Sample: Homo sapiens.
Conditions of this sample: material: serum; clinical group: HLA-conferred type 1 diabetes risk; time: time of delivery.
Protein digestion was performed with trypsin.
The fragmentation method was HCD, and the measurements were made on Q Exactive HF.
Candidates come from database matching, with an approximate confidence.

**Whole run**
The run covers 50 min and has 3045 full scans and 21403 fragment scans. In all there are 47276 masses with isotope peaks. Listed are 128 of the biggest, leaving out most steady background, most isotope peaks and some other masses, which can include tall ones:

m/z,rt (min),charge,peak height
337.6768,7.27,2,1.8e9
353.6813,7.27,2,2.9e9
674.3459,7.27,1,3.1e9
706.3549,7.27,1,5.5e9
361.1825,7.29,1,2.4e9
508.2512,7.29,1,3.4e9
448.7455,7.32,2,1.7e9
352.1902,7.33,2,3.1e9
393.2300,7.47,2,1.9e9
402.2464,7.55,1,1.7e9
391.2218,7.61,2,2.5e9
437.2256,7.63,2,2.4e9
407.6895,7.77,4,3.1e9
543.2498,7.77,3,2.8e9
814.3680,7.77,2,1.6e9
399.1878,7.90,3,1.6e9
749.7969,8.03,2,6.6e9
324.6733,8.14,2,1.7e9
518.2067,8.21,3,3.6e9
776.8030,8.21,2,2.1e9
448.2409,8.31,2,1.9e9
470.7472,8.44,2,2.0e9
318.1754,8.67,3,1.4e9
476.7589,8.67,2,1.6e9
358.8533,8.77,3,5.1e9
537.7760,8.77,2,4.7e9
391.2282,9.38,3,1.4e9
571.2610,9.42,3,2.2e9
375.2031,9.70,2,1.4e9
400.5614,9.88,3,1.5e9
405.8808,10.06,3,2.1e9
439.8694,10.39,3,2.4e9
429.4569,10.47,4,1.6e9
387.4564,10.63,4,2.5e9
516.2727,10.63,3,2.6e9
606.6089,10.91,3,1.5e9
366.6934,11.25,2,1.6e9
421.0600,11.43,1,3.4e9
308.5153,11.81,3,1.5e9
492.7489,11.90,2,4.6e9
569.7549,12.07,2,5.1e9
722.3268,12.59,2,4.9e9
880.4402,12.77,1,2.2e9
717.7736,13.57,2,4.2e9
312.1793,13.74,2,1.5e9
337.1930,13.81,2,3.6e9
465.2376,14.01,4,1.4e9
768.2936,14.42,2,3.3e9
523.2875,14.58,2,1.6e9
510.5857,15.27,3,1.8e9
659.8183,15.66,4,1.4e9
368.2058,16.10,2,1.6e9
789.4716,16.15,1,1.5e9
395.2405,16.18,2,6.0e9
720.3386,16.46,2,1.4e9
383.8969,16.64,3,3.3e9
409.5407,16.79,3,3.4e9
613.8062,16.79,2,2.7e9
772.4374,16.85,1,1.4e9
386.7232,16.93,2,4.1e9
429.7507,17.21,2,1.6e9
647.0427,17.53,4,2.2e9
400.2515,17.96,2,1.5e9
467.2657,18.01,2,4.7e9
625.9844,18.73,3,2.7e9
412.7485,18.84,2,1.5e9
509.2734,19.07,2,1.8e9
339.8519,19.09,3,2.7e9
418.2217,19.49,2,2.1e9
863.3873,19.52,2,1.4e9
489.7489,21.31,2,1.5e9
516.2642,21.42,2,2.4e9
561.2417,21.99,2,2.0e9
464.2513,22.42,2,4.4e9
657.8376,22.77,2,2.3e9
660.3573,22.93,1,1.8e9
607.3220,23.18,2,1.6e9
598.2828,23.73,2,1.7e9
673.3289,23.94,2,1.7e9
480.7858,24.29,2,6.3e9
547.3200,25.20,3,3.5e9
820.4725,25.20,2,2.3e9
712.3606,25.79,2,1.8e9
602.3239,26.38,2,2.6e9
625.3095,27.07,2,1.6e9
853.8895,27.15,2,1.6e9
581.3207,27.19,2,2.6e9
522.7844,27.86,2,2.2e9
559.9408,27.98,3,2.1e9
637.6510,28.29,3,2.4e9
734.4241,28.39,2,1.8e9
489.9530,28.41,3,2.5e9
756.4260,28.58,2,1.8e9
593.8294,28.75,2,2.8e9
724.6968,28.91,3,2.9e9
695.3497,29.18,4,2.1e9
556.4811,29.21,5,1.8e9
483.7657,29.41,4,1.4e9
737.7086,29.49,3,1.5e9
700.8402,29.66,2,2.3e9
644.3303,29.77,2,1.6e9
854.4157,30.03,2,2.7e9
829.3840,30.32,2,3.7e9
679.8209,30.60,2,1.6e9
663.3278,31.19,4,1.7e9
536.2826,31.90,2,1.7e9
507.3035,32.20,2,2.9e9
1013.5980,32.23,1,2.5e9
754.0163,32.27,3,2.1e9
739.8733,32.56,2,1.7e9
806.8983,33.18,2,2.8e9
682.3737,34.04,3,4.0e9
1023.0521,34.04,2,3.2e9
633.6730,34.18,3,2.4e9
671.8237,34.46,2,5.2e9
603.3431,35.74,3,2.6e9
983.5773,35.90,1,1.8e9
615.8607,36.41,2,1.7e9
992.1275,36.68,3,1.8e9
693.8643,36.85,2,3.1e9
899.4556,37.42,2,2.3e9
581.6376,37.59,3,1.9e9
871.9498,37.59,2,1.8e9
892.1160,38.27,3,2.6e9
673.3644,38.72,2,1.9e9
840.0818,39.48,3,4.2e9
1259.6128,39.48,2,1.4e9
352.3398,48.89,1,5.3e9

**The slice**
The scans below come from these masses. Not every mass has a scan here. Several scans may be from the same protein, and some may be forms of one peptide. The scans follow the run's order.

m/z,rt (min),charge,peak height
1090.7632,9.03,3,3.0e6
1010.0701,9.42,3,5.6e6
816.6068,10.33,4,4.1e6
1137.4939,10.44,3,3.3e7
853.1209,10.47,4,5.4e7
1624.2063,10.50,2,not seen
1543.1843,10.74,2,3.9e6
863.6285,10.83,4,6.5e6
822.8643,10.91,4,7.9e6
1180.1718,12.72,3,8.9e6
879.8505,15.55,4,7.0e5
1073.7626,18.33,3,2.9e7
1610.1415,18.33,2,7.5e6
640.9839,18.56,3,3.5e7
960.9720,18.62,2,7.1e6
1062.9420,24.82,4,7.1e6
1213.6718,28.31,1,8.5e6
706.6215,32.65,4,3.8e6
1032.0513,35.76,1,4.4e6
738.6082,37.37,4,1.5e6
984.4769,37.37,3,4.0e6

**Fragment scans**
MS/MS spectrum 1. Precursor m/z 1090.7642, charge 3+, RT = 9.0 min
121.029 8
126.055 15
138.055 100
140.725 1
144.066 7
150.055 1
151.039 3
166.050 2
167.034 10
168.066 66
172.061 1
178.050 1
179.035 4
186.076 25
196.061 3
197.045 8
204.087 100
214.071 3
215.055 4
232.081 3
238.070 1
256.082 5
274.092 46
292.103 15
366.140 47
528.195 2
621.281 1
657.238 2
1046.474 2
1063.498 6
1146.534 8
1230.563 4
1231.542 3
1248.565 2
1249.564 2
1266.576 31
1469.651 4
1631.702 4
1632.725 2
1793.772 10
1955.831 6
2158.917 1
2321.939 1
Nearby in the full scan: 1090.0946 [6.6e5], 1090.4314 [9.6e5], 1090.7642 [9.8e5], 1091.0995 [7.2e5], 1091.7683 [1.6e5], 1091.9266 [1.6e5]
Top hit: not identified

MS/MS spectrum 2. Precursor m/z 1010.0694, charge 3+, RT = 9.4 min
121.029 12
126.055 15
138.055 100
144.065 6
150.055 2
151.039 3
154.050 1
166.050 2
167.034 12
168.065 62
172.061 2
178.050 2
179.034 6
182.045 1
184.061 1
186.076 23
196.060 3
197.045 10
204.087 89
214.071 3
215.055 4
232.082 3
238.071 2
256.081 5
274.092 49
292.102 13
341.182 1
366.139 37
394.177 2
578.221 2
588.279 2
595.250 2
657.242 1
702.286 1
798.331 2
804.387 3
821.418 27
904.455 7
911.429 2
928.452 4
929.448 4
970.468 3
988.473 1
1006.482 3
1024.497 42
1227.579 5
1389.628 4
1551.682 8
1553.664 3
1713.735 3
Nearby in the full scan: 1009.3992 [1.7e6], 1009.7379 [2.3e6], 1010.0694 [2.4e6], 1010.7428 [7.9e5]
Top hit: LISN[Glycan:HexNAc4Hex5NeuAc2]C[Carbamidomethyl]SK selected as M+2 (confidence 0.90)
Peak identities: 138.055 is HexNAc fragment oxonium, 144.065 is HexNAc fragment oxonium, 168.065 is HexNAc-2H2O oxonium, 186.076 is HexNAc-H2O oxonium, 204.087 is HexNAc oxonium, 274.092 is NeuAc-H2O oxonium, 292.102 is NeuAc oxonium, 366.139 is HexHexNAc oxonium, 394.177 is y3+, 578.221 is y5-NH3+, 588.279 is b5+, 595.250 is y5+, 657.242 is HexHexNAcNeuAc oxonium, 821.418 is Y0+, 1024.497 is Y1+, 1227.579 is Y2+, 1389.628 is Y3+, 1551.682 is Y4+, 1713.735 is Y5+

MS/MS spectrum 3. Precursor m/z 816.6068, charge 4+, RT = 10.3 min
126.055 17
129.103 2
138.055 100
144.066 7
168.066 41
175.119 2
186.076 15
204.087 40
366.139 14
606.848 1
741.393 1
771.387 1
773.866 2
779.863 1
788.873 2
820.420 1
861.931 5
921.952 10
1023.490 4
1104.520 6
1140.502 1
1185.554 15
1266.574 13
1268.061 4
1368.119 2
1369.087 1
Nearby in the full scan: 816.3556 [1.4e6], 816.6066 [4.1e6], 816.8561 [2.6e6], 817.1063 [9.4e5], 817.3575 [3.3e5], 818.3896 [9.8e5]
Top hit: TKPREEQFN[Glycan:HexNAc4Hex5]STFR selected as M+1 (confidence 0.90)
Peak identities: 138.055 is HexNAc fragment oxonium, 144.066 is HexNAc fragment oxonium, 168.066 is HexNAc-2H2O oxonium, 175.119 is y1+, 186.076 is HexNAc-H2O oxonium, 204.087 is HexNAc oxonium, 366.139 is HexHexNAc oxonium, 741.393 is b6+, 771.387 is y6+, 820.420 is Y0++, 921.952 is Y1++, 1023.490 is Y2++, 1104.520 is Y3++, 1140.502 is y9-NH3+, 1185.554 is Y4++, 1266.574 is Y5++

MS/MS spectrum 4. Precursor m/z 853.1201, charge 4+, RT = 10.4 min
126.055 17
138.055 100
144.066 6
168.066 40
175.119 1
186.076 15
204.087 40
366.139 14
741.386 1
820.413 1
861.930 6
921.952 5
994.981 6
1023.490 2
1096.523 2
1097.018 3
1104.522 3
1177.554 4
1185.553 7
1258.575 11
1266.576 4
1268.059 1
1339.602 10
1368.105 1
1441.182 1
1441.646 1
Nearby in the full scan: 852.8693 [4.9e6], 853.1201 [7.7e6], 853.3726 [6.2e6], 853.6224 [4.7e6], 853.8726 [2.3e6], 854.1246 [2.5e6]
Top hit: not identified

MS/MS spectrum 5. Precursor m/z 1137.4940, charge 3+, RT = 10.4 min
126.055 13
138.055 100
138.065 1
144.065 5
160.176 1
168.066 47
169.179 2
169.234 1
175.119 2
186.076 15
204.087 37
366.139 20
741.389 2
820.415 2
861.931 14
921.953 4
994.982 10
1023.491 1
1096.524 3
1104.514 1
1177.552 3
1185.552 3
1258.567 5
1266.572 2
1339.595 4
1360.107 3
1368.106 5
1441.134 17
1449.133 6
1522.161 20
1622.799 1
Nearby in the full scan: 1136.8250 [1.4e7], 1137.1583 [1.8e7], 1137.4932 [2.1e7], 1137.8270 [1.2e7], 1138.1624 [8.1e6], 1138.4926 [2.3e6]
Top hit: no reliable match

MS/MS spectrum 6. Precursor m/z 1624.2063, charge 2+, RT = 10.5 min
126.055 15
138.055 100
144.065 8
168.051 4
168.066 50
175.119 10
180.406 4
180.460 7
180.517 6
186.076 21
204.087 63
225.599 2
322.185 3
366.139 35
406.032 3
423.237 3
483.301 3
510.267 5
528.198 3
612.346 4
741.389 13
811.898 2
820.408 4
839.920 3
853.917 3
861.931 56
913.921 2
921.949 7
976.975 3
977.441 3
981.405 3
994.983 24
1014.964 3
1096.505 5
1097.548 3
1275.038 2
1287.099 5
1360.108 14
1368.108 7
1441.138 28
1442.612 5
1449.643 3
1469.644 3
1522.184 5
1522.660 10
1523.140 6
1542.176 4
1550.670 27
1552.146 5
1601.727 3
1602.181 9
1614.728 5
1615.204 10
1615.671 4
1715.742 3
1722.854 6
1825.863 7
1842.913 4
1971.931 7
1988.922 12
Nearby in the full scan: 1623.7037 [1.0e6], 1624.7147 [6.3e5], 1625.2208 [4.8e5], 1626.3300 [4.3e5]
Top hit: TKPREEQFNSTFR plus an N-glycan near 1607 Da; its composition is open, taking the precursor as the M+1 isotope peak (confidence 0.90)
Peak identities: 138.055 is HexNAc fragment oxonium, 144.065 is HexNAc fragment oxonium, 168.066 is HexNAc-2H2O oxonium, 175.119 is y1+, 186.076 is HexNAc-H2O oxonium, 204.087 is HexNAc oxonium, 322.185 is y2+, 366.139 is HexHexNAc oxonium, 423.237 is y3+, 483.301 is b4+, 510.267 is y4+, 612.346 is b5+, 741.389 is b6+, 820.408 is Y0++, 921.949 is Y1++, 994.983 is Y1+Fuc++, 1842.913 is Y1+

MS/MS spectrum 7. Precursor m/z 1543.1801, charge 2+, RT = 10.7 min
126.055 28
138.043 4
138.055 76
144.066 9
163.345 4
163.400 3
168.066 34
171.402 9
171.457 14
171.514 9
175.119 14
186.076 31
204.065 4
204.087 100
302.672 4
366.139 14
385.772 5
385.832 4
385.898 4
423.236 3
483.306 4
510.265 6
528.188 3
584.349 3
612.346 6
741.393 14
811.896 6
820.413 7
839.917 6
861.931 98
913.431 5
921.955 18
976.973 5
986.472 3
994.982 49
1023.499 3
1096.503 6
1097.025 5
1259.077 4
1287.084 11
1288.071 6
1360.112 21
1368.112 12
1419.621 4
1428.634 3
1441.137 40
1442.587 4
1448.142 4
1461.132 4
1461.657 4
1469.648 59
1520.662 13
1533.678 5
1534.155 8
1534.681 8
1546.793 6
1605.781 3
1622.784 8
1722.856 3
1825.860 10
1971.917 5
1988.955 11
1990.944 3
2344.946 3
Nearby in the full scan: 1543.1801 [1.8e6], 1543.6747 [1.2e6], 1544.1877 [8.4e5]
Top hit: TKPREEQFN[Glycan:HexNAc4Hex3Fuc1]STFR selected as M+1 (confidence 0.90)
Peak identities: 138.055 is HexNAc fragment oxonium, 144.066 is HexNAc fragment oxonium, 168.066 is HexNAc-2H2O oxonium, 175.119 is y1+, 186.076 is HexNAc-H2O oxonium, 204.087 is HexNAc oxonium, 366.139 is HexHexNAc oxonium, 423.236 is y3+, 483.306 is b4+, 510.265 is y4+, 528.188 is Hex2HexNAc oxonium, 584.349 is a5+, 612.346 is b5+, 741.393 is b6+, 820.413 is Y0++, 921.955 is Y1++, 994.982 is Y1+Fuc++, 1023.499 is Y2++, 1988.955 is Y1+Fuc+

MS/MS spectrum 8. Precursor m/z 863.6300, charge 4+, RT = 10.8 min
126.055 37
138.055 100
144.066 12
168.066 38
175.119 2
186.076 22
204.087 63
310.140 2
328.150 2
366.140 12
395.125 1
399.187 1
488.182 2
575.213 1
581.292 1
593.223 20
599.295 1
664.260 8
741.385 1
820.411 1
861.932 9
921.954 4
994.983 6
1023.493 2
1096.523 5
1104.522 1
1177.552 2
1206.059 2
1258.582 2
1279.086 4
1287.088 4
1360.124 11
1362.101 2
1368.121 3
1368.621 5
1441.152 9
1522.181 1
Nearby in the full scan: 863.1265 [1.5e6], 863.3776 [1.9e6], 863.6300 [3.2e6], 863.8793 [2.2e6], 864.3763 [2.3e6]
Top hit: no peptide assigned

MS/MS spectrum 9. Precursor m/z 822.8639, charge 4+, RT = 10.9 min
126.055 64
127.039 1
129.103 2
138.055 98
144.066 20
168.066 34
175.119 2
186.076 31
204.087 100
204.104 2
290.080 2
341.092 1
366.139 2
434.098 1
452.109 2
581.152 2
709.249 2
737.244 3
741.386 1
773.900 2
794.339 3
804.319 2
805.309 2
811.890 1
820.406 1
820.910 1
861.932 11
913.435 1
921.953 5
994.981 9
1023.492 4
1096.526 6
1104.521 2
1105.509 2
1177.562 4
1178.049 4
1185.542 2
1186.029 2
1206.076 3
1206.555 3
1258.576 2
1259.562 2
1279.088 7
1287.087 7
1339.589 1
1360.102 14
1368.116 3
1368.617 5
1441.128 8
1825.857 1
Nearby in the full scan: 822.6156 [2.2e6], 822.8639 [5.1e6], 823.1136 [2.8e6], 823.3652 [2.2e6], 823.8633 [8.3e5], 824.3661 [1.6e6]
Top hit: none found

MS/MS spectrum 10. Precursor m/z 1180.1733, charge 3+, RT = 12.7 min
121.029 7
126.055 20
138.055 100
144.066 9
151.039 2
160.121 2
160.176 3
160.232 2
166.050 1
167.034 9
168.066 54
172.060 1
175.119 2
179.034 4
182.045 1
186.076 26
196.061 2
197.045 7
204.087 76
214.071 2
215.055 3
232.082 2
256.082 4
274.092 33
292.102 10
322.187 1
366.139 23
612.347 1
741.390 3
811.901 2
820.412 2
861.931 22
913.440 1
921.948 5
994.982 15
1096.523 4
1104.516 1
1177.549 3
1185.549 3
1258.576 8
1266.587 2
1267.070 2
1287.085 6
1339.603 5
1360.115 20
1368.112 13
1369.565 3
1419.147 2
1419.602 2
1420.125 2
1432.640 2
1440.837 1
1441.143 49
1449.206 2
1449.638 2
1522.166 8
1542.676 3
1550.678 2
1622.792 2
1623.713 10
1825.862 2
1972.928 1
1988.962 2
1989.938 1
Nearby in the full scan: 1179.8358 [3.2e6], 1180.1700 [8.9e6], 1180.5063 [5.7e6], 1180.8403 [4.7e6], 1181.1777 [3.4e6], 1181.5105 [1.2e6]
Top hit: TKPREEQFN[Glycan:HexNAc4Hex4Fuc1NeuAc1]STFR selected as M+1 (confidence 0.90)
Peak identities: 138.055 is HexNAc fragment oxonium, 144.066 is HexNAc fragment oxonium, 168.066 is HexNAc-2H2O oxonium, 175.119 is y1+, 186.076 is HexNAc-H2O oxonium, 204.087 is HexNAc oxonium, 274.092 is NeuAc-H2O oxonium, 292.102 is NeuAc oxonium, 322.187 is y2+, 366.139 is HexHexNAc oxonium, 612.347 is b5+, 741.390 is b6+, 820.412 is Y0++, 921.948 is Y1++, 994.982 is Y1+Fuc++, 1096.523 is Y2+Fuc++, 1104.516 is Y3++, 1185.549 is Y4++, 1266.587 is Y5++, 1988.962 is Y1+Fuc+

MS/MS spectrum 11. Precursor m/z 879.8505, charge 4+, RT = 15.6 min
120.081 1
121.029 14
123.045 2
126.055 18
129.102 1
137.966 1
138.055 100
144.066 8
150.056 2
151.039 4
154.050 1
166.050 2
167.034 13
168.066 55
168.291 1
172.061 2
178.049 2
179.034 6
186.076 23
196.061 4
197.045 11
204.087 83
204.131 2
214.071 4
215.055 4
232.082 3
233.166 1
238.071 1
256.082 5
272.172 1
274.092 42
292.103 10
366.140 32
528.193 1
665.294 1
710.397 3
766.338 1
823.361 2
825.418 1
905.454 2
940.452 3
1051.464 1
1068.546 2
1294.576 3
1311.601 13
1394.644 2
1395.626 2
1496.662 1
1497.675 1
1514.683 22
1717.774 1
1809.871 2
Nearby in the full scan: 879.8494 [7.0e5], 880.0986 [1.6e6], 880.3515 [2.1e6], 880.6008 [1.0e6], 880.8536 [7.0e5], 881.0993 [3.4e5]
Top hit: FLNN[Glycan:HexNAc4Hex5NeuAc2]GTC[Carbamidomethyl]TAEGK (confidence 0.90)
Peak identities: 120.081 is imm. F, 129.102 is y1-H2O+, 138.055 is HexNAc fragment oxonium, 144.066 is HexNAc fragment oxonium, 168.066 is HexNAc-2H2O oxonium, 186.076 is HexNAc-H2O oxonium, 204.087 is HexNAc oxonium, 204.131 is y2+, 233.166 is a2+, 274.092 is NeuAc-H2O oxonium, 292.103 is NeuAc oxonium, 366.140 is HexHexNAc oxonium, 528.193 is Hex2HexNAc oxonium, 665.294 is y6+, 766.338 is y7+, 823.361 is y8+, 1051.464 is y10+, 1311.601 is Y0+, 1514.683 is Y1+, 1717.774 is Y2+

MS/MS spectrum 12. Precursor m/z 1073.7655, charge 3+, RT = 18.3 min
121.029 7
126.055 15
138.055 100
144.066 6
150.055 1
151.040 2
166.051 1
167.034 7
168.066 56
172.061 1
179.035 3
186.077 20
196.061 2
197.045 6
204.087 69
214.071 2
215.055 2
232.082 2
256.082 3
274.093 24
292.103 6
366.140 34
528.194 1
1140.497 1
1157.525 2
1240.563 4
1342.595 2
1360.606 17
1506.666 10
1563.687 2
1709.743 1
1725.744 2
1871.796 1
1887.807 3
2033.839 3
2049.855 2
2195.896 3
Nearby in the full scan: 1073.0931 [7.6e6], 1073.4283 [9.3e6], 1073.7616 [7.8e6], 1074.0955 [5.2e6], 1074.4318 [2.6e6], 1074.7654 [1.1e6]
Top hit: none found

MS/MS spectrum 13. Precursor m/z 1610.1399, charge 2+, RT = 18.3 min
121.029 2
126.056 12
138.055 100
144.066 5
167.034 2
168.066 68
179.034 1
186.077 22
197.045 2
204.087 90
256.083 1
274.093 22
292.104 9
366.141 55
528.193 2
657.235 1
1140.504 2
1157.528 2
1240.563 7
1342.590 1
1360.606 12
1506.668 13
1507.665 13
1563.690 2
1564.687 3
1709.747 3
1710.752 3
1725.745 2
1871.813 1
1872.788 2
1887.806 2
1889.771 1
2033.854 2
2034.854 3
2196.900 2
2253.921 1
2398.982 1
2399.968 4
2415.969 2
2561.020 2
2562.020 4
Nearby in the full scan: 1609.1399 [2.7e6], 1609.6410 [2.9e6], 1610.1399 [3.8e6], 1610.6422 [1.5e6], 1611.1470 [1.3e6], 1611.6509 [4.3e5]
Top hit: unknown

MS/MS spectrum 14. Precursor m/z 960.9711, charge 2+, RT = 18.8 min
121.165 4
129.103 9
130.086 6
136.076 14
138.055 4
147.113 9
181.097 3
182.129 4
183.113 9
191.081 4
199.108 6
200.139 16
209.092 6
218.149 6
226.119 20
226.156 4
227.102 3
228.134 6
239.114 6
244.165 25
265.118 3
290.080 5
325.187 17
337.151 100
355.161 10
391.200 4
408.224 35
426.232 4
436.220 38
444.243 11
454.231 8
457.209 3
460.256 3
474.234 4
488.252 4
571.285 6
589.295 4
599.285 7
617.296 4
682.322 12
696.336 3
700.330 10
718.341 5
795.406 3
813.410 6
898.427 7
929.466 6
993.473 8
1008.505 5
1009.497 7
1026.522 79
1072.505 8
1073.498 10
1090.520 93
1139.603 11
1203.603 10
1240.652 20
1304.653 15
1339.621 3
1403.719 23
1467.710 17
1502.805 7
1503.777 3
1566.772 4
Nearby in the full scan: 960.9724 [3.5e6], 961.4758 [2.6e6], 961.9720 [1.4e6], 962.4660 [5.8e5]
Top hit: EPQVYTLPPSREEM[Oxidation]TK (confidence 0.99)
Peak identities: 129.103 is y1-H2O+, 130.086 is y1-NH3+, 136.076 is imm. Y, 147.113 is y1+, 199.108 is a2+, 200.139 is QV-CO internal, 209.092 is b2-H2O+, 226.119 is PQ internal, 227.102 is b2+, 228.134 is QV internal, 265.118 is YT internal, 325.187 is PQV internal, 337.151 is b3-H2O+, 355.161 is b3+, 391.200 is QVY internal, 426.232 is a4+, 436.220 is b4-H2O+, 454.231 is b4+, 488.252 is PQVY internal, 589.295 is a5+, 599.285 is b5-H2O+, 617.296 is b5+, 696.336 is PPSREE internal, 700.330 is b6-H2O+, 718.341 is b6+, 813.410 is b7-H2O+, 929.466 is y8-CH4SO+, 993.473 is y8+, 1008.505 is b9-NH3+, 1026.522 is y9-CH4SO+, 1072.505 is y9-H2O+, 1073.498 is y9-NH3+, 1090.520 is y9+, 1139.603 is y10-CH4SO+, 1203.603 is y10+, 1240.652 is y11-CH4SO+, 1304.653 is y11+, 1403.719 is y12-CH4SO+, 1467.710 is y12+, 1566.772 is y13+

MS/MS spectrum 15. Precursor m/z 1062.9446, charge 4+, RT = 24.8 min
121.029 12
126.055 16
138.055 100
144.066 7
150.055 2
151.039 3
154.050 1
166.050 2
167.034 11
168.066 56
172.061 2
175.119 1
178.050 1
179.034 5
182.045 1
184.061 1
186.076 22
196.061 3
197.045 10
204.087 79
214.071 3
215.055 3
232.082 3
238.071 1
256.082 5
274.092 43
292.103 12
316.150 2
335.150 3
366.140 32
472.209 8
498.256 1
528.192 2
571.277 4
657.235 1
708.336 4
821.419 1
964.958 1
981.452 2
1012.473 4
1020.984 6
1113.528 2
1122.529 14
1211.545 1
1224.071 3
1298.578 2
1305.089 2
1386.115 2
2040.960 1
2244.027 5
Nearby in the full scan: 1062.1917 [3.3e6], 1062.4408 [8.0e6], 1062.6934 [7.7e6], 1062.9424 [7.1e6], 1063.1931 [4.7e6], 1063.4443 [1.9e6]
Top hit: LSDLSINSTEC[Carbamidomethyl]LHVHC[Carbamidomethyl]R with an N-glycan of about 2206 Da, composition not settled, taking the precursor as the M+2 isotope peak (confidence 0.90)
Peak identities: 138.055 is HexNAc fragment oxonium, 144.066 is HexNAc fragment oxonium, 168.066 is HexNAc-2H2O oxonium, 175.119 is y1+, 186.076 is HexNAc-H2O oxonium, 204.087 is HexNAc oxonium, 274.092 is NeuAc-H2O oxonium, 292.103 is NeuAc oxonium, 316.150 is b3+, 335.150 is y2+, 366.140 is HexHexNAc oxonium, 472.209 is y3+, 498.256 is b5-H2O+, 528.192 is Hex2HexNAc oxonium, 571.277 is y4+, 657.235 is HexHexNAcNeuAc oxonium, 708.336 is y5+, 821.419 is y6+, 981.452 is y7+, 1020.984 is Y0++, 1122.529 is Y1++, 1211.545 is y9+, 1224.071 is Y2++, 1298.578 is y10+, 1305.089 is Y3++, 1386.115 is Y4++, 2040.960 is Y0+, 2244.027 is Y1+

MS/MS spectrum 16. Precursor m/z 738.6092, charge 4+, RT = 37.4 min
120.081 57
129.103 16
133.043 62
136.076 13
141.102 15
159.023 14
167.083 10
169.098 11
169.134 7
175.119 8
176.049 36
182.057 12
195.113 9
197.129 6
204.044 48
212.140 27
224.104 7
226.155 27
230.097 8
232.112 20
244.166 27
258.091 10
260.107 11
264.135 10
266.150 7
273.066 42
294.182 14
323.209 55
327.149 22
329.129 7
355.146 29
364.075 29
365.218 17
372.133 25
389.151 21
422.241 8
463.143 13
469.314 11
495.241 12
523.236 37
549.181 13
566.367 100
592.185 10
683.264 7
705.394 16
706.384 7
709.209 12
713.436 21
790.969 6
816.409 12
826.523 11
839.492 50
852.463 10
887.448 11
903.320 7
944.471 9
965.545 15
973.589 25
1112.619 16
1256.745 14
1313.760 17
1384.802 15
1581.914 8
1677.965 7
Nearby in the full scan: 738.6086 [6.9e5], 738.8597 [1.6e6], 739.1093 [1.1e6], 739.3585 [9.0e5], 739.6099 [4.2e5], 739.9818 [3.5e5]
Top hit: [Carbamyl]-C[Carbamidomethyl]C[Carbamidomethyl]VEC[Carbamidomethyl]PPC[Carbamidomethyl]PAPPVAGPSVFLFPPKPK (confidence 0.90)
Peak identities: 120.081 is imm. F, 129.103 is y1-H2O+, 133.043 is imm. C(cam), 141.102 is PA-CO internal, 169.098 is PA internal, 169.134 is PV-CO internal, 176.049 is a1+, 195.113 is PP internal, 197.129 is PV internal, 204.044 is b1+, 226.155 is y2-H2O+, 230.097 is C[Carbamidomethyl]P-CO internal, 232.112 is C[Carbamidomethyl]V-CO internal, 244.166 is y2+, 258.091 is C[Carbamidomethyl]P internal, 260.107 is C[Carbamidomethyl]V internal, 266.150 is PAP internal, 294.182 is PPV internal, 323.209 is PPK internal, 329.129 is C[Carbamidomethyl]PA internal, 355.146 is C[Carbamidomethyl]PP internal, 364.075 is b2+, 365.218 is APPV internal, 389.151 is C[Carbamidomethyl]VE internal, 422.241 is PPVAG internal, 463.143 is b3+, 469.314 is y4+, 523.236 is PPC[Carbamidomethyl]PA internal, 549.181 is C[Carbamidomethyl]VEC[Carbamidomethyl] internal, 566.367 is y5+, 592.185 is b4+, 713.436 is y6+, 790.969 is y15++, 826.523 is y7+, 839.492 is y16++, 973.589 is y8+, 1256.745 is y11+, 1313.760 is y12+, 1384.802 is y13+, 1677.965 is y16+

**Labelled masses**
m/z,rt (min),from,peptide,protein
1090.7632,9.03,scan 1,no label,-
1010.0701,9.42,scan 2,LISN[Glycan:HexNAc4Hex5NeuAc2]C[Carbamidomethyl]SK selected as M+2,CFI (or a close relative)
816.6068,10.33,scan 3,TKPREEQFN[Glycan:HexNAc4Hex5]STFR selected as M+1,IGHG2
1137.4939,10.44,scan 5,no label,-
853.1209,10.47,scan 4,no label,-
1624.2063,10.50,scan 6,"TKPREEQFNSTFR, glycosylated (about 1607 Da of glycan, composition uncertain), taking the precursor as the M+1 isotope peak",IGHG2
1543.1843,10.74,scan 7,TKPREEQFN[Glycan:HexNAc4Hex3Fuc1]STFR selected as M+1,IGHG2
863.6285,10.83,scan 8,no label,-
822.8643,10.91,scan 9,no label,-
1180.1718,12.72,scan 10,TKPREEQFN[Glycan:HexNAc4Hex4Fuc1NeuAc1]STFR selected as M+1,IGHG2
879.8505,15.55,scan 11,FLNN[Glycan:HexNAc4Hex5NeuAc2]GTC[Carbamidomethyl]TAEGK,CFI
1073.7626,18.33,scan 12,no label,-
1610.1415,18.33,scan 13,no label,-
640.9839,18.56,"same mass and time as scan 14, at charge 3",EPQVYTLPPSREEM[Oxidation]TK,IGHG2 (or a close relative)
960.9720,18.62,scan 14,EPQVYTLPPSREEM[Oxidation]TK,IGHG2 (or a close relative)
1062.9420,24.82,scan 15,"LSDLSINSTEC[Carbamidomethyl]LHVHC[Carbamidomethyl]R with an N-glycan of about 2206 Da, composition not settled, taking the precursor as the M+2 isotope peak",CFI
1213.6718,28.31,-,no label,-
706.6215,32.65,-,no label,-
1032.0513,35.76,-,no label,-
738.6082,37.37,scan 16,[Carbamyl]-C[Carbamidomethyl]C[Carbamidomethyl]VEC[Carbamidomethyl]PPC[Carbamidomethyl]PAPPVAGPSVFLFPPKPK,IGHG2
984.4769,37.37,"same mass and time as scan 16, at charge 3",[Carbamyl]-C[Carbamidomethyl]C[Carbamidomethyl]VEC[Carbamidomethyl]PPC[Carbamidomethyl]PAPPVAGPSVFLFPPKPK,IGHG2

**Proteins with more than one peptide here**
- Scans 2, 11 and 15: 3 peptides of Complement factor I (CFI, P05156). These scans cover residues 100-111, 171-187 and 491-497 of its 583 residues. 1 of the peptides could also come from a close relative.
- Scans 3, 6, 7, 10, 14 and 16: 3 peptides of Immunoglobulin heavy constant gamma 2 (IGHG2, P01859). These scans cover residues 102-127, 168-180 and 224-239 of its 395 residues. 1 of the peptides could also come from a close relative.